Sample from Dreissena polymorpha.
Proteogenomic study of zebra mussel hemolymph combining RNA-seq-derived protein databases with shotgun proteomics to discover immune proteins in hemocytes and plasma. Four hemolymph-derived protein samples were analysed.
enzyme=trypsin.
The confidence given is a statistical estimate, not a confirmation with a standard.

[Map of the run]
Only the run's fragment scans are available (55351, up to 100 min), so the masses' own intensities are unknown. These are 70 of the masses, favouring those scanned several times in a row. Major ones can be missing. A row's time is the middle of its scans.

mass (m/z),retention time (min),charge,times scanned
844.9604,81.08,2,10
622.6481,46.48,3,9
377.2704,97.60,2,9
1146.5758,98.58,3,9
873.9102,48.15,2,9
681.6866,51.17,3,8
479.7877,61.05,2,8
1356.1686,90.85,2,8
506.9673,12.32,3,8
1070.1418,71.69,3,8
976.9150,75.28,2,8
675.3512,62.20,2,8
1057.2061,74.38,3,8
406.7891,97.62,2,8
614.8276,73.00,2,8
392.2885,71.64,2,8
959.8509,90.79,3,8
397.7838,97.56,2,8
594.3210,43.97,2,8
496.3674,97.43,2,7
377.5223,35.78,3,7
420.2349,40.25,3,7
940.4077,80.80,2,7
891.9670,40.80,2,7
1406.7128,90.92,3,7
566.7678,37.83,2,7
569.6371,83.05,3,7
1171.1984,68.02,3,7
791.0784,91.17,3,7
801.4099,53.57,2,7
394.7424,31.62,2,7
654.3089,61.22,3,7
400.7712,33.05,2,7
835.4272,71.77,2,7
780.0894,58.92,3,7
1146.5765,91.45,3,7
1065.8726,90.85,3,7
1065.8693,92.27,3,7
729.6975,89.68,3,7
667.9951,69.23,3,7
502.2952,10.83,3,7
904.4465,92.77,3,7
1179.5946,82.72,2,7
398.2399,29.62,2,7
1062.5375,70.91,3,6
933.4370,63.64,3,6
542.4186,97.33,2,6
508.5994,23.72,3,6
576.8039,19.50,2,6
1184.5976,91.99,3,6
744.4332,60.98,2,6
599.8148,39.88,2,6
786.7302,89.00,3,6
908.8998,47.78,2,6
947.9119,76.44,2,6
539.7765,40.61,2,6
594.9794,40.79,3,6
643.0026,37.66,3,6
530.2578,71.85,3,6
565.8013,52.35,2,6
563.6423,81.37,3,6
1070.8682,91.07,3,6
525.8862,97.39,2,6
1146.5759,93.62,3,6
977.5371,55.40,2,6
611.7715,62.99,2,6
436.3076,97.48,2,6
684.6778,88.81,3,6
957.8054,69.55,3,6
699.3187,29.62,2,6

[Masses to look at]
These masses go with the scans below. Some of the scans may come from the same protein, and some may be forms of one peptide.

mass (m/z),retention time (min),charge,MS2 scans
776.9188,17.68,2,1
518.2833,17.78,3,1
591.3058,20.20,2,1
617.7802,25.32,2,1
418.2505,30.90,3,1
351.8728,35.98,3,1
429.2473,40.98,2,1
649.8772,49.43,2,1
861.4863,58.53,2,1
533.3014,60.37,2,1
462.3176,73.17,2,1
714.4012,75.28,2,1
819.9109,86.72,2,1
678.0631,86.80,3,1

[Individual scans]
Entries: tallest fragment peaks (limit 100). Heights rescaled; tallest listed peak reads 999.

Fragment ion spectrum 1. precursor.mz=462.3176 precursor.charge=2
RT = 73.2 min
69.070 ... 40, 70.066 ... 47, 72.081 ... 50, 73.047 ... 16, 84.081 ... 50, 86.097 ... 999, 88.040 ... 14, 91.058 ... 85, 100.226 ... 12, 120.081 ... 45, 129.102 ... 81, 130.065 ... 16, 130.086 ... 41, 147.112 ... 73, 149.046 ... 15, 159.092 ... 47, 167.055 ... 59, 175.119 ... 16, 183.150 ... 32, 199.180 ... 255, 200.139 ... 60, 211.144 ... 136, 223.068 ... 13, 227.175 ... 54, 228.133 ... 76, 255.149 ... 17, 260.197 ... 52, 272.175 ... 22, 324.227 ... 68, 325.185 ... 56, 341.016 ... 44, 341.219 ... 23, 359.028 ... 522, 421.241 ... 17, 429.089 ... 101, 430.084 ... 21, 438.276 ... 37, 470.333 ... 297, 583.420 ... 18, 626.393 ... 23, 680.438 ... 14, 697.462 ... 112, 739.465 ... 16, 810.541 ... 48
Peaks accounted for: 147.112 y1+; 260.197 y2+; 470.333 y4+; 583.420 y5+; 697.462 y6+; 810.541 y7+; 227.175 b2+; 341.219 b3+; 129.102 y1-H2O+; 130.086 y1-NH3+; 680.438 y6-NH3+; 199.180 a2+; 183.150 LP-CO internal; 200.139 LN-CO internal; 211.144 LP internal; 228.133 LN internal; 324.227 LPL internal; 325.185 NLP internal; 70.066 Imm-P; 84.081 Imm-K-NH3; 86.097 Imm-L/I
Peptide: ILNLPLIK - confident

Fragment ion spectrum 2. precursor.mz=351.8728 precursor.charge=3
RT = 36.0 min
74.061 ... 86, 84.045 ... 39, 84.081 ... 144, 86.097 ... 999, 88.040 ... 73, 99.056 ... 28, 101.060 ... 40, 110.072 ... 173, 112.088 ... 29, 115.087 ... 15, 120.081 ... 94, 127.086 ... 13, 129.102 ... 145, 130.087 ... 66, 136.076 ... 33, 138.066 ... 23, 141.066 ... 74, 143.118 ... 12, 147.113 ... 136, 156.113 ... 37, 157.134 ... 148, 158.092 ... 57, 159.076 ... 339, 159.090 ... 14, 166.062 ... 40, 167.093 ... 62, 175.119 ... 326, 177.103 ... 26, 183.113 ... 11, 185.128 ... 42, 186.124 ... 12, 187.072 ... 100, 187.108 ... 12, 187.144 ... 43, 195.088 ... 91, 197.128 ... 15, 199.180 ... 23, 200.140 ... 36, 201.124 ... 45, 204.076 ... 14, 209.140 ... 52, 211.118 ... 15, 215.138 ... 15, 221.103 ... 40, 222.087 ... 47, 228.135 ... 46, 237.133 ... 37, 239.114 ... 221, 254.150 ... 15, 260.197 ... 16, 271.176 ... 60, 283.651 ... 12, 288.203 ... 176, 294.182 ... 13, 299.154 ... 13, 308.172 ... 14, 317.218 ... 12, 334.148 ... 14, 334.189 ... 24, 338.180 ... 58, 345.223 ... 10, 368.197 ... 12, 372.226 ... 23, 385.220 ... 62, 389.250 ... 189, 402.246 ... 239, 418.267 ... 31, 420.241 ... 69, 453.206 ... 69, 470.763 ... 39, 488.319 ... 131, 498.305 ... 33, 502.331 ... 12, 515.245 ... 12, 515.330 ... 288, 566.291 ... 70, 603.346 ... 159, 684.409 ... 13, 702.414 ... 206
Peaks accounted for: 175.119 y1+; 288.203 y2+; 389.250 y3+; 488.319 y4+; 603.346 y5+; 702.414 y6+; 420.241 y7++; 470.763 y8++; 215.138 b2+; 566.291 b5+; 283.651 b5++; 158.092 y1-NH3+; 271.176 y2-NH3+; 372.226 y3-NH3+; 186.124 y3-H2O++; 684.409 y6-H2O+; 197.128 b2-H2O+; 334.189 b3-H2O+; 187.144 a2+; 183.113 VT-H2O internal; 201.124 VT internal; 209.140 HV-CO internal; 211.118 TH-CO internal; 221.103 TH-H2O internal; 237.133 HV internal; 239.114 TH internal; 338.180 THV internal; 453.206 THVD internal; 74.061 Imm-T; 86.097 Imm-L/I; 88.040 Imm-D; 110.072 Imm-H; 112.088 Imm-R-NH3
Peptide: LTHVDVTLR - confident

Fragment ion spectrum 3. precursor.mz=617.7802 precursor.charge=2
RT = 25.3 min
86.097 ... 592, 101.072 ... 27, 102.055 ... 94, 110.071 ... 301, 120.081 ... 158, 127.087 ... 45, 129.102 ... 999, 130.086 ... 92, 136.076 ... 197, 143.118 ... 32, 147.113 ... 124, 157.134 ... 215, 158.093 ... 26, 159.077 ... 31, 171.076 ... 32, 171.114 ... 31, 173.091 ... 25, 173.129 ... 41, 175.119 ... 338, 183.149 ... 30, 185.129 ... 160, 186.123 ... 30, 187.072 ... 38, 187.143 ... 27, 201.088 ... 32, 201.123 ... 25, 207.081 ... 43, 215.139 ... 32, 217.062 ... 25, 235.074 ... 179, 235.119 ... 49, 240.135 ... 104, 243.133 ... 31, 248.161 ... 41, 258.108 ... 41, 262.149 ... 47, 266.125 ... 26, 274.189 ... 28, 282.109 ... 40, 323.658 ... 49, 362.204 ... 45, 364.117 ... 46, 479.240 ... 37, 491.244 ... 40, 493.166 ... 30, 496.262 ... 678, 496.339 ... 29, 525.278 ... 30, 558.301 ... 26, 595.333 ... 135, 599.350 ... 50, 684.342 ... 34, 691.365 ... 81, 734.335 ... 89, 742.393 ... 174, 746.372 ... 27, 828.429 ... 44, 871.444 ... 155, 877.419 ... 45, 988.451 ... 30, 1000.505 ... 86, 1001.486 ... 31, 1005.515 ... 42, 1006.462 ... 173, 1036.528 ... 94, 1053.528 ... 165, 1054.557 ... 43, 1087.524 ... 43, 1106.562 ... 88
Peaks accounted for: 175.119 y1+; 262.149 y2+; 496.262 y4+; 595.333 y5+; 742.393 y6+; 871.444 y7+; 1087.524 y9+; 235.074 b2+; 364.117 b3+; 493.166 b4+; 158.093 y1-NH3+; 479.240 y4-NH3+; 171.076 b2-CH4SO+; 217.062 b2-H2O+; 207.081 a2+; 102.055 Imm-E; 110.071 Imm-H; 120.081 Imm-F
Peptide: M[Oxidation]SEEFVPHSR - confident

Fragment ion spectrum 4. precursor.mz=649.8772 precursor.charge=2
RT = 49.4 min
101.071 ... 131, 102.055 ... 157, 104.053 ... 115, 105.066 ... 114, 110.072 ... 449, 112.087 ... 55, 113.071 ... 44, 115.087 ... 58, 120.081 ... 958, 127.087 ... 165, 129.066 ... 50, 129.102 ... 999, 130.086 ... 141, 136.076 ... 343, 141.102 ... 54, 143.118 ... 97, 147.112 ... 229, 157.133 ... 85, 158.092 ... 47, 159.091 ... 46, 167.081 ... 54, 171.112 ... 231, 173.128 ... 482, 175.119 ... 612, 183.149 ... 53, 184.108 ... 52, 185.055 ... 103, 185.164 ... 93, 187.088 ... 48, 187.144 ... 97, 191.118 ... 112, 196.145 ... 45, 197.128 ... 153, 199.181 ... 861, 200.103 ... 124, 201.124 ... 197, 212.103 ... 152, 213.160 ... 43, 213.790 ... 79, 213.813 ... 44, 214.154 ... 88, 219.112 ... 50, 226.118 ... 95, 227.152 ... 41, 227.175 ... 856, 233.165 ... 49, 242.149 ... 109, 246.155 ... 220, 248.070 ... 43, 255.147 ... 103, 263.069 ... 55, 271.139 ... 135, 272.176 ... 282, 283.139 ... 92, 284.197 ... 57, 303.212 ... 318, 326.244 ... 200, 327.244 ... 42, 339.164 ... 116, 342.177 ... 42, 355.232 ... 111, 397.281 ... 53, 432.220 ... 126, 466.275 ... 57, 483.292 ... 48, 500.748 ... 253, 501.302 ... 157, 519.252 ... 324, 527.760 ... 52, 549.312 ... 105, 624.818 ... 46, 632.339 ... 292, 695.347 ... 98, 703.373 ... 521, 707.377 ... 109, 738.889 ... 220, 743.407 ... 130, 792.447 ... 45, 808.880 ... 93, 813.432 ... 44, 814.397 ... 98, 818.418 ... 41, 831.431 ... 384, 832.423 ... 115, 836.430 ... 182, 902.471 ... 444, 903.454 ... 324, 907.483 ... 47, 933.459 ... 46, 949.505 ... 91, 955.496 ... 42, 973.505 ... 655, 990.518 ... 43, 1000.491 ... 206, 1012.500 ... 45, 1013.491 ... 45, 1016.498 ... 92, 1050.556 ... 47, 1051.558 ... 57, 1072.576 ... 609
Peaks accounted for: 175.119 y1+; 246.155 y2+; 432.220 y4+; 519.252 y5+; 632.339 y6+; 703.373 y7+; 831.431 y8+; 902.471 y9+; 973.505 y10+; 1072.576 y11+; 227.175 b2+; 326.244 b3+; 397.281 b4+; 158.092 y1-NH3+; 955.496 y10-H2O+; 199.181 a2+; 242.149 VAA internal; 271.139 AAQ internal; 284.197 IVA internal; 342.177 AAQA internal; 355.232 IVAA internal; 101.071 Imm-Q; 102.055 Imm-E; 112.087 Imm-R-NH3
Peptide: IIVAAQAISGEAR - confident

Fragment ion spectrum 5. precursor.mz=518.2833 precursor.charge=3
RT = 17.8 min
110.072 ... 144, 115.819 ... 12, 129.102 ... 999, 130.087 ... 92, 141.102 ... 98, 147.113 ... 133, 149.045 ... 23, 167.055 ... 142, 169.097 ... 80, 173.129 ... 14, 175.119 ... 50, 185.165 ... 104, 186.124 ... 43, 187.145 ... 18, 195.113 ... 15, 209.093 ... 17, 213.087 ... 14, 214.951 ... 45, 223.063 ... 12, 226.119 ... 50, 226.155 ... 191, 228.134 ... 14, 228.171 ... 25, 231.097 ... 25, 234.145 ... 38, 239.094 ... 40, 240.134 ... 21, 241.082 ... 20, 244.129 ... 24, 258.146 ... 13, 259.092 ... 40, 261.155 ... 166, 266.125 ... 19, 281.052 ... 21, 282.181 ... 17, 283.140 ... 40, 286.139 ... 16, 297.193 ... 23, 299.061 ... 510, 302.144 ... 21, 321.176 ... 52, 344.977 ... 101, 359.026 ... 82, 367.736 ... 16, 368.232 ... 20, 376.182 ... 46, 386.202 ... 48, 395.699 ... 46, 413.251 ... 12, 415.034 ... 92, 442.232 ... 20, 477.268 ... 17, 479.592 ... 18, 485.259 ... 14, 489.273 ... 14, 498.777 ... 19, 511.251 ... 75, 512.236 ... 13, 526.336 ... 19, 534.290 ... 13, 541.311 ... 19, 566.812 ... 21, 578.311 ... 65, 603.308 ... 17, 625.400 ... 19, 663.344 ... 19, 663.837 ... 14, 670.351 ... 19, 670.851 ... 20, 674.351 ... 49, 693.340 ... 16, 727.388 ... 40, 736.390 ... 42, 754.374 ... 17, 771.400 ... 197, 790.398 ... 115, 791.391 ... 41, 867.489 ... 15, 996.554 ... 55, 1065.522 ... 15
Peaks accounted for: 147.113 y1+; 261.155 y2+; 376.182 y3+; 489.273 y4+; 603.308 y5+; 674.351 y6+; 771.400 y7+; 386.202 y7++; 996.554 y9+; 498.777 y9++; 534.290 y10++; 663.344 y12++; 727.388 y13++; 485.259 y13+++; 228.171 b2+; 129.102 y1-H2O+; 130.087 y1-NH3+; 244.129 y2-NH3+; 754.374 y7-NH3+
Peptide: VKEEAPKPANIDNK - confident

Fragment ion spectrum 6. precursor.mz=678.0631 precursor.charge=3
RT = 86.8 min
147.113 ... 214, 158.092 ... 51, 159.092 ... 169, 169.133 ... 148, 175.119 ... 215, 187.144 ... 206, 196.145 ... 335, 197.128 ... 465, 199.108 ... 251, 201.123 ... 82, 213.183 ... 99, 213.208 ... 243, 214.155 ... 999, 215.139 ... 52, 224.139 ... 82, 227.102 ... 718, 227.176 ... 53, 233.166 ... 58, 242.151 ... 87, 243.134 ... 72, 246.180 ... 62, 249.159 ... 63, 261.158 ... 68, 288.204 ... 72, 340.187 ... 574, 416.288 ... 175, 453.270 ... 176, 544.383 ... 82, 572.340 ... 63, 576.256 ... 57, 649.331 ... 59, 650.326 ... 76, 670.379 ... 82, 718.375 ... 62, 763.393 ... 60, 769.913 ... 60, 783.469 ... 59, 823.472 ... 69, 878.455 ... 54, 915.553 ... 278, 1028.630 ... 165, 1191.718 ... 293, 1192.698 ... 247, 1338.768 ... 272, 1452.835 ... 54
Peaks accounted for: 147.113 y1+; 246.180 y2+; 416.288 y4+; 544.383 y5+; 915.553 y8+; 1028.630 y9+; 1338.768 y11+; 242.151 b2+; 224.139 b2-H2O+; 823.472 b7-H2O+; 214.155 a2+; 340.187 IPE internal; 453.270 IPEL internal
Peptide: QIPELLFYIEELKGIVK - confident

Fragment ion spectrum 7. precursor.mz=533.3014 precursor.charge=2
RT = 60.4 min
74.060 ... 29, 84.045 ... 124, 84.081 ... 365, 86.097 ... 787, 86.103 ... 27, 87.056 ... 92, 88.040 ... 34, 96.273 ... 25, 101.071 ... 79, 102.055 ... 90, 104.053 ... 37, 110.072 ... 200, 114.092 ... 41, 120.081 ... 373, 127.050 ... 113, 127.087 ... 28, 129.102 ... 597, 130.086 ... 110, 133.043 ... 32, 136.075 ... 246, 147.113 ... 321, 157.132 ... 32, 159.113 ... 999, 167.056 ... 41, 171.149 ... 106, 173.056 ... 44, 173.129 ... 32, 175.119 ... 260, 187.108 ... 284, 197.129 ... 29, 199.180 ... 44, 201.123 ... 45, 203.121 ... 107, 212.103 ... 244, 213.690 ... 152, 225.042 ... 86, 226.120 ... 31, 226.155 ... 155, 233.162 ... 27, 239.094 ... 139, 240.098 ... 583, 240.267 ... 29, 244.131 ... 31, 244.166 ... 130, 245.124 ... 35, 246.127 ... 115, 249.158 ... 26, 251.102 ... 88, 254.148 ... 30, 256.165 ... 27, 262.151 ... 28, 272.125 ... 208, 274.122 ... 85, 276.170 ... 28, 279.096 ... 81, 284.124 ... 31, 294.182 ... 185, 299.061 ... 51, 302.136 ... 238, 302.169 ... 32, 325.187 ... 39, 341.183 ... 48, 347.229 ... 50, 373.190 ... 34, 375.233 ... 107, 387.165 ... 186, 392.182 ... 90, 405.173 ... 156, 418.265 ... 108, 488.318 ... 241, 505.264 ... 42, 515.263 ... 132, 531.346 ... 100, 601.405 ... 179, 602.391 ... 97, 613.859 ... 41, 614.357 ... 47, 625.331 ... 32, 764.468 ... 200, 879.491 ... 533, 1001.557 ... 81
Peaks accounted for: 175.119 y1+; 262.151 y2+; 375.233 y3+; 488.318 y4+; 601.405 y5+; 764.468 y6+; 879.491 y7+; 187.108 b2+; 302.136 b3+; 245.124 y2-NH3+; 284.124 b3-H2O+; 159.113 a2+; 392.182 DYI internal; 505.264 DYIL internal; 86.097 Imm-L/I; 88.040 Imm-D; 136.075 Imm-Y
Peptide: SVDYILISR - confident

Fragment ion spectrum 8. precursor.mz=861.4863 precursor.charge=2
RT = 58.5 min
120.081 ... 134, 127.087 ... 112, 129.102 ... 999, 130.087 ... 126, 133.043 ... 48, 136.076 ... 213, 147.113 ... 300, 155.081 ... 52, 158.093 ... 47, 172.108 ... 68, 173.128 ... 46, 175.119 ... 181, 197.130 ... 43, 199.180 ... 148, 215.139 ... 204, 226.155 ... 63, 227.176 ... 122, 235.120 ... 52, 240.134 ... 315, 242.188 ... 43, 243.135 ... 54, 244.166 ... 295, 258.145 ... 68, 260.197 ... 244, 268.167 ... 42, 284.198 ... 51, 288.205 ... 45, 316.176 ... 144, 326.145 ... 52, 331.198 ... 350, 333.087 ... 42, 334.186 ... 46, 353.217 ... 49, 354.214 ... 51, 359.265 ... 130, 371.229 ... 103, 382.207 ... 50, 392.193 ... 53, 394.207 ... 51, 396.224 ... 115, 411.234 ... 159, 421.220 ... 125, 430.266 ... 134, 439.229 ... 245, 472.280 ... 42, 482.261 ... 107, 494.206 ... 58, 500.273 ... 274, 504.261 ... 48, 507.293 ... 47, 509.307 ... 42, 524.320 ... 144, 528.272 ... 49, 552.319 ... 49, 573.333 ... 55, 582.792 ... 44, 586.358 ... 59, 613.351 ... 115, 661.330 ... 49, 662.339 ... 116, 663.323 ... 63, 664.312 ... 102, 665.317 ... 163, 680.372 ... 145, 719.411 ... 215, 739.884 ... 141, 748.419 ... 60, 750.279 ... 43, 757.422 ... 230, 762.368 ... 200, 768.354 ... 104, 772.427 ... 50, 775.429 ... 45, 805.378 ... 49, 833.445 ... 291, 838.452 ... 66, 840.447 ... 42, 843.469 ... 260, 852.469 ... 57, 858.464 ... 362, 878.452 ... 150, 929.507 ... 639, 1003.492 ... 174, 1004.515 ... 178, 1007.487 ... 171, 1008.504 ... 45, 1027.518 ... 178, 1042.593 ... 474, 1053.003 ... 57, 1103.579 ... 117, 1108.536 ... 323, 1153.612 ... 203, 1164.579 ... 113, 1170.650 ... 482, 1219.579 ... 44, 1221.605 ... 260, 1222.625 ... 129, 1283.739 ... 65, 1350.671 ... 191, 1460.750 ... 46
Peaks accounted for: 147.113 y1+; 244.166 y2+; 331.198 y3+; 430.266 y4+; 586.358 y6+; 757.422 y8+; 858.464 y9+; 929.507 y10+; 1042.593 y11+; 1170.650 y12+; 1283.739 y13+; 719.411 y15++; 382.207 b5+; 439.229 b6+; 552.319 b7+; 680.372 b8+; 129.102 y1-H2O+; 130.087 y1-NH3+; 226.155 y2-H2O+; 1153.612 y12-NH3+; 421.220 b6-H2O+; 354.214 a5+; 411.234 a6+; 524.320 a7+; 852.469 p-H2O++; 268.167 PGL internal; 396.224 PGLQ internal; 509.307 PGLQL internal
Peptide: IGGGPGLQLATGNGVVSPK - fairly confident

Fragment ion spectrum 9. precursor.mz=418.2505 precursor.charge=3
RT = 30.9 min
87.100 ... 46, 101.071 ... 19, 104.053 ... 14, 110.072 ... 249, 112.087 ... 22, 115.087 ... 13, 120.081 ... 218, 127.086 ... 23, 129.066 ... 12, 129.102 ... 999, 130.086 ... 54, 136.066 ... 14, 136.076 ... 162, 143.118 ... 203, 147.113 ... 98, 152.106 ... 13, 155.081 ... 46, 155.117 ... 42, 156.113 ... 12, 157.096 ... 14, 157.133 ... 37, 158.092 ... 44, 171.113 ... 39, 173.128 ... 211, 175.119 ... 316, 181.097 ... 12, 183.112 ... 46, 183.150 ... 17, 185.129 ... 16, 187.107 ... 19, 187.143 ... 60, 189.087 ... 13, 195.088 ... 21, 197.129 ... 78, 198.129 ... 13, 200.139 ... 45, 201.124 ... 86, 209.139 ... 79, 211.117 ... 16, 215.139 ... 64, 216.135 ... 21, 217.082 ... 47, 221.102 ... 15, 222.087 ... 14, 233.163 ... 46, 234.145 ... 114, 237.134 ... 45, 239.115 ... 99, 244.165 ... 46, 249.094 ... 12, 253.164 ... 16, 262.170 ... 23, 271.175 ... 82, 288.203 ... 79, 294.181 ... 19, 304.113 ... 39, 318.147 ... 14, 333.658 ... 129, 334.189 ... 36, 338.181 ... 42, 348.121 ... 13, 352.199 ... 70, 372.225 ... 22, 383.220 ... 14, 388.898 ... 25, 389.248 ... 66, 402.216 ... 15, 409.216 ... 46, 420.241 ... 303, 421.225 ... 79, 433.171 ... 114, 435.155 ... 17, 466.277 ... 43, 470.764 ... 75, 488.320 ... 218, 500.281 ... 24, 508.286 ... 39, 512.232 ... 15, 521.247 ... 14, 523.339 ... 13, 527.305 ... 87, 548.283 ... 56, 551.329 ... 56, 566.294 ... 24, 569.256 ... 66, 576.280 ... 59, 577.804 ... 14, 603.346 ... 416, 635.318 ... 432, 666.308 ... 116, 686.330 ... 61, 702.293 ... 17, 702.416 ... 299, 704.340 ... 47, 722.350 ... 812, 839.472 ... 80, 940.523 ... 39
Compared with scan 2, the neutral mass is about 199.13 Da heavier. Shared peaks include that scan's y1+, y2+, y3+, y4+, y5+, y6+, y7++ and y8++. Moved by the same mass, divided by the ion's charge: that scan's b5++ to 383.220 (b7++ here).
Peaks accounted for: 175.119 y1+; 288.203 y2+; 389.248 y3+; 488.320 y4+; 603.346 y5+; 702.416 y6+; 839.472 y7+; 420.241 y7++; 940.523 y8+; 470.764 y8++; 527.305 y9++; 200.139 b2+; 551.329 b5+; 383.220 b7++; 158.092 y1-NH3+; 271.175 y2-NH3+; 372.225 y3-NH3+; 183.112 b2-NH3+; 334.189 LTH-H2O internal; 338.181 THV internal; 352.199 LTH internal; 110.072 Imm-H; 112.087 Imm-R-NH3
Peptide: AKLTHVDVTLR - confident

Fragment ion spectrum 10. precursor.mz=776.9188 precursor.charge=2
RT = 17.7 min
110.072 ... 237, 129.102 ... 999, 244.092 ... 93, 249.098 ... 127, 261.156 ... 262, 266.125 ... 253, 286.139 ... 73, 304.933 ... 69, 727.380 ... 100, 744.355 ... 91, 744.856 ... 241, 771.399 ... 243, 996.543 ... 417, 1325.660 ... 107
Same neutral mass as scan 5, in a different charge state and at about the same time. Recurring here: that scan's y2+, y7+, y9+ and y13++.
Peaks accounted for: 261.156 y2+; 771.399 y7+; 996.543 y9+; 1325.660 y12+; 727.380 y13++; 129.102 y1-H2O+
Peptide: VKEEAPKPANIDNK - fairly confident

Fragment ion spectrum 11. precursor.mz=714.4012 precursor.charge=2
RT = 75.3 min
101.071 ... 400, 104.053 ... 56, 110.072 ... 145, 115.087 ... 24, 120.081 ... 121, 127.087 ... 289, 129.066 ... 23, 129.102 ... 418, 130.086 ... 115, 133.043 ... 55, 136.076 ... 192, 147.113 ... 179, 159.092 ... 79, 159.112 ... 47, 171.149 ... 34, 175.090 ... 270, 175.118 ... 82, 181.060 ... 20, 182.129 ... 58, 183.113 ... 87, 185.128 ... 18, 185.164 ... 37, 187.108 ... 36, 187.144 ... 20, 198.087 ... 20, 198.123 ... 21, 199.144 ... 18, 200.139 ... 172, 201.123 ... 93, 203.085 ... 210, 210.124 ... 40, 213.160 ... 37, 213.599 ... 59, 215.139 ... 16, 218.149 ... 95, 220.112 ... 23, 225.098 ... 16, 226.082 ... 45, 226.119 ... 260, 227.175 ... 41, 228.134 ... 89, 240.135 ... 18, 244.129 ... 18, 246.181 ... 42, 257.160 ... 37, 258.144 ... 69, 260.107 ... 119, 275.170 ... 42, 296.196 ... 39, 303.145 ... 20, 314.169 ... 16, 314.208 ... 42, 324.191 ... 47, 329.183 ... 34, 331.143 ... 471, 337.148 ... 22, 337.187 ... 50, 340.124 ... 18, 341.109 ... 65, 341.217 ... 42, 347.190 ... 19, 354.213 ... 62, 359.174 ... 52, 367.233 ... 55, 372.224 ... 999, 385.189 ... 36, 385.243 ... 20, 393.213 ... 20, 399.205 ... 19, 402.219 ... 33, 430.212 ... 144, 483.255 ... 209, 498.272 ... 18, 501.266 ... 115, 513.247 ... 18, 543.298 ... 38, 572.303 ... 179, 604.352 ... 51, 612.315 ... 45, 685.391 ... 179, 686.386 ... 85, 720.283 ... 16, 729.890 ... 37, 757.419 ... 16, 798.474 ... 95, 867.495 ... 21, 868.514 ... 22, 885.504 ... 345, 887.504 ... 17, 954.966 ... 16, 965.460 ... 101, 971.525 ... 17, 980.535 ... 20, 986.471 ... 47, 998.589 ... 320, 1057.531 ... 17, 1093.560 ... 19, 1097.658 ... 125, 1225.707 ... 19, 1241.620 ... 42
Peaks accounted for: 147.113 y1+; 275.170 y2+; 372.224 y3+; 501.266 y4+; 572.303 y5+; 685.391 y6+; 798.474 y7+; 885.504 y8+; 998.589 y9+; 1097.658 y10+; 1225.707 y11+; 203.085 b2+; 331.143 b3+; 430.212 b4+; 543.298 b5+; 129.102 y1-H2O+; 130.086 y1-NH3+; 257.160 y2-H2O+; 258.144 y2-NH3+; 354.213 y3-H2O+; 483.255 y4-H2O+; 867.495 y8-H2O+; 604.352 y11-H2O++; 612.315 b6-H2O+; 175.090 a2+; 303.145 a3+; 402.219 a4+; 183.113 LS-H2O internal; 185.128 LA internal; 185.164 VL-CO internal; 198.123 PQ-CO internal; 200.139 QV-CO internal; 201.123 LS internal; 213.160 VL internal; 226.119 PQ internal; 227.175 LL internal; 228.134 QV internal; 260.107 MQ internal; 296.196 LSL-H2O internal; 314.169 LAE internal; 314.208 LSL internal; 341.217 QVL internal; 359.174 MQV internal; 385.243 SLLA internal; 101.071 Imm-Q; 104.053 Imm-M
Peptide: AMQVLSLLAEPQK - confident

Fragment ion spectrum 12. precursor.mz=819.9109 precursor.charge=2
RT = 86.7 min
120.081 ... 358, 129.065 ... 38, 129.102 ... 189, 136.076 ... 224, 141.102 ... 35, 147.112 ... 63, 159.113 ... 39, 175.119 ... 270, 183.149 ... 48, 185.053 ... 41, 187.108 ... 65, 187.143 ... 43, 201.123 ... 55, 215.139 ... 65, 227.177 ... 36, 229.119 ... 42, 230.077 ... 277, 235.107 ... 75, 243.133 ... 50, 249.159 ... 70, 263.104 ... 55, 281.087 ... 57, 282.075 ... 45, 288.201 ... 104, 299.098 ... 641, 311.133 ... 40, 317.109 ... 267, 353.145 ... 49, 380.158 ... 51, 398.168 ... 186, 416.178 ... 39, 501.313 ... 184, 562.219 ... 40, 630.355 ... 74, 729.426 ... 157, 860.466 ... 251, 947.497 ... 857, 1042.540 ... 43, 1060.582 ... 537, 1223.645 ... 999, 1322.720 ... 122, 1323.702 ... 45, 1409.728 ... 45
Peaks accounted for: 175.119 y1+; 288.201 y2+; 501.313 y4+; 630.355 y5+; 729.426 y6+; 860.466 y7+; 947.497 y8+; 1060.582 y9+; 1223.645 y10+; 1322.720 y11+; 230.077 b2+; 317.109 b3+; 416.178 b4+; 299.098 b3-H2O+; 398.168 b4-H2O+; 562.219 b5-NH3+; 159.113 SV-CO internal; 187.108 SV internal; 201.123 LS internal; 229.119 VE internal; 136.076 Imm-Y
Peptide: DNSVYLSMVENVLR - confident

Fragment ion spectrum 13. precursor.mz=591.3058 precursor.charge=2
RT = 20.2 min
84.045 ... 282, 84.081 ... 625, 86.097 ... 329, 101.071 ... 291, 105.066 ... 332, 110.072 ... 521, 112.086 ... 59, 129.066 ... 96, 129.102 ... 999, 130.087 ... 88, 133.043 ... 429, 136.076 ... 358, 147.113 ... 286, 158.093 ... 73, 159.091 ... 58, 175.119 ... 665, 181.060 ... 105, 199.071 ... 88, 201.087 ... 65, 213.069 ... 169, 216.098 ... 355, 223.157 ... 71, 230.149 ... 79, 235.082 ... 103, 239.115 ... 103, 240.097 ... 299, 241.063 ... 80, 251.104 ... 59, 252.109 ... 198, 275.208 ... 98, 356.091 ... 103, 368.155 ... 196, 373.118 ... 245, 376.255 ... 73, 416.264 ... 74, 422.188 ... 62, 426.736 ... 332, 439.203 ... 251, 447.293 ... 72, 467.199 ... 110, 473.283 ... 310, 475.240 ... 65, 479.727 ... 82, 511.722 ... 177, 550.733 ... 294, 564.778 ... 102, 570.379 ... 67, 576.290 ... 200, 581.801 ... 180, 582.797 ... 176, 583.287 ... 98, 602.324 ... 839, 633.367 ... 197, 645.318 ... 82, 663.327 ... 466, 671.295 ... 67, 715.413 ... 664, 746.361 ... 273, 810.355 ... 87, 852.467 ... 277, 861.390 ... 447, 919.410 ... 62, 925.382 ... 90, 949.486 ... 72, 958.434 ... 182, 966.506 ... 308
Peaks accounted for: 175.119 y1+; 416.264 y3+; 473.283 y4+; 602.324 y5+; 715.413 y6+; 852.467 y7+; 426.736 y7++; 966.506 y8+; 216.098 b2+; 467.199 b4+; 158.093 y1-NH3+; 949.486 y8-NH3+; 475.240 y8-NH3++; 199.071 b2-NH3+; 439.203 a4+; 582.797 p-NH3++; 84.045 Imm-E-H2O; 86.097 Imm-L/I; 101.071 Imm-Q; 110.072 Imm-H; 112.086 Imm-R-NH3
Peptide: SQNHIEGLQR - confident
Likely co-fragmented peptide: C[Carbamidomethyl]PDM[Oxidation]SC[Carbamidomethyl]QLR (2+, m/z 591.74): 373.118 b3+; 576.290 y4+; 663.327 y5+; 810.355 y6+; 925.382 y7+

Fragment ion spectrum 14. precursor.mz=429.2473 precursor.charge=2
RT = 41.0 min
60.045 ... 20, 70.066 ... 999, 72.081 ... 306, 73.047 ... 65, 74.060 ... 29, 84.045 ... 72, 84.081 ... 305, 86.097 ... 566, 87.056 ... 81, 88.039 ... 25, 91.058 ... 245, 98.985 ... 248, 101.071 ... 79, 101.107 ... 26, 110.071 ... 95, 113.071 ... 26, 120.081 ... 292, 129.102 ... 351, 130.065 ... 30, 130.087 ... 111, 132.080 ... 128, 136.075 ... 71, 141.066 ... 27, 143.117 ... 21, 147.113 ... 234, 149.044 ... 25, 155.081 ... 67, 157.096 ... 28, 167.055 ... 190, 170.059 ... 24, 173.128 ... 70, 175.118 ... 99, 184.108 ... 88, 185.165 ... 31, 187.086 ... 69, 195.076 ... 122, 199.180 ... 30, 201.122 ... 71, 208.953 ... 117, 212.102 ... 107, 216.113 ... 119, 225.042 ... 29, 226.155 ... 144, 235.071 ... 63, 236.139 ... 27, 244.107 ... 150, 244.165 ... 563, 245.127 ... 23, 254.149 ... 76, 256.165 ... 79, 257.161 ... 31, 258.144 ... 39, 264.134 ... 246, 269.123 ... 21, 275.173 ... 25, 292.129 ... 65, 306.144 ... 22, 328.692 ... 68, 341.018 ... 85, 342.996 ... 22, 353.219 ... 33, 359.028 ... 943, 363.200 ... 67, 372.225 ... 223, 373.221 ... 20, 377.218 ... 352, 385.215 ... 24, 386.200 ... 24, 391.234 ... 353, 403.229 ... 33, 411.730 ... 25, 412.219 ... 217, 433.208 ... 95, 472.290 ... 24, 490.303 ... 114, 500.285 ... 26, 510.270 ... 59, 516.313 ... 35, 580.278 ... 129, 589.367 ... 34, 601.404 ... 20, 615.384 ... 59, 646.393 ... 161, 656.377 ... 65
Peaks accounted for: 147.113 y1+; 244.165 y2+; 391.234 y3+; 490.303 y4+; 589.367 y5+; 646.393 y6+; 372.225 y7++; 212.102 b2+; 269.123 b3+; 129.102 y1-H2O+; 130.087 y1-NH3+; 226.155 y2-H2O+; 373.221 y3-H2O+; 472.290 y4-H2O+; 195.076 b2-NH3+; 87.056 a1+; 184.108 a2+; 254.149 PGV internal; 256.165 GVV internal; 353.219 PGVV internal; 500.285 PGVVF internal; 70.066 Imm-P; 72.081 Imm-V; 84.081 Imm-K-NH3; 101.107 Imm-K; 120.081 Imm-F
Peptide: NPGVVFPK - confident

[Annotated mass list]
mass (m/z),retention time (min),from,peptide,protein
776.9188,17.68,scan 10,VKEEAPKPANIDNK,Uncharacterized protein (A0A9D4NB96)
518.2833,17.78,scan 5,VKEEAPKPANIDNK,Uncharacterized protein (A0A9D4NB96)
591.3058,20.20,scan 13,SQNHIEGLQR,Phosphatidylinositol-3-phosphatase SAC1 (A0A9D4DXT4)
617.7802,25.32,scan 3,M[Oxidation]SEEFVPHSR,Nck-associated protein 1 (A0A9D4MXC6)
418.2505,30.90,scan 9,AKLTHVDVTLR,FYN-binding protein (A0A9D3YDM2)
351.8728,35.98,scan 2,LTHVDVTLR,FYN-binding protein (A0A9D3YDM2)
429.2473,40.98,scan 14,NPGVVFPK,FYN-binding protein (A0A9D3YDM2)
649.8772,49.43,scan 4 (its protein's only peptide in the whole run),IIVAAQAISGEAR,Translation initiation factor eIF2B subunit delta (A0A9D4S9P4) (rests on one peptide)
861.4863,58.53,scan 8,IGGGPGLQLATGNGVVSPK,FYN-binding protein (A0A9D3YDM2)
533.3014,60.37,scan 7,SVDYILISR,Phosphatidylinositol-3-phosphatase SAC1 (A0A9D4DXT4)
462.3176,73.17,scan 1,ILNLPLIK,Gamma-soluble NSF attachment protein (A0A9D4II96)
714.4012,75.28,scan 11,AMQVLSLLAEPQK,Nck-associated protein 1 (A0A9D4MXC6)
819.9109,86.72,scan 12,DNSVYLSMVENVLR,Phosphatidylinositol-3-phosphatase SAC1 (A0A9D4DXT4)
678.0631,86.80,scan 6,QIPELLFYIEELKGIVK,Nck-associated protein 1 (A0A9D4MXC6)

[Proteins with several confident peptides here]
- Scans 2, 8, 9 and 14: 4 peptides of FYN-binding protein (DPMN_083797, A0A9D3YDM2). These scans cover residues 45-71 and 251-261 of its 621 residues.
- Scans 3, 6 and 11: 3 peptides of Nck-associated protein 1 (DPMN_007431, A0A9D4MXC6). These scans cover residues 189-198, 223-235 and 408-424 of its 602 residues.
- Scans 7, 12 and 13: 3 peptides of Phosphatidylinositol-3-phosphatase SAC1 (DPMN_170007, A0A9D4DXT4). These scans cover residues 113-126, 204-212 and 279-288 of its 589 residues.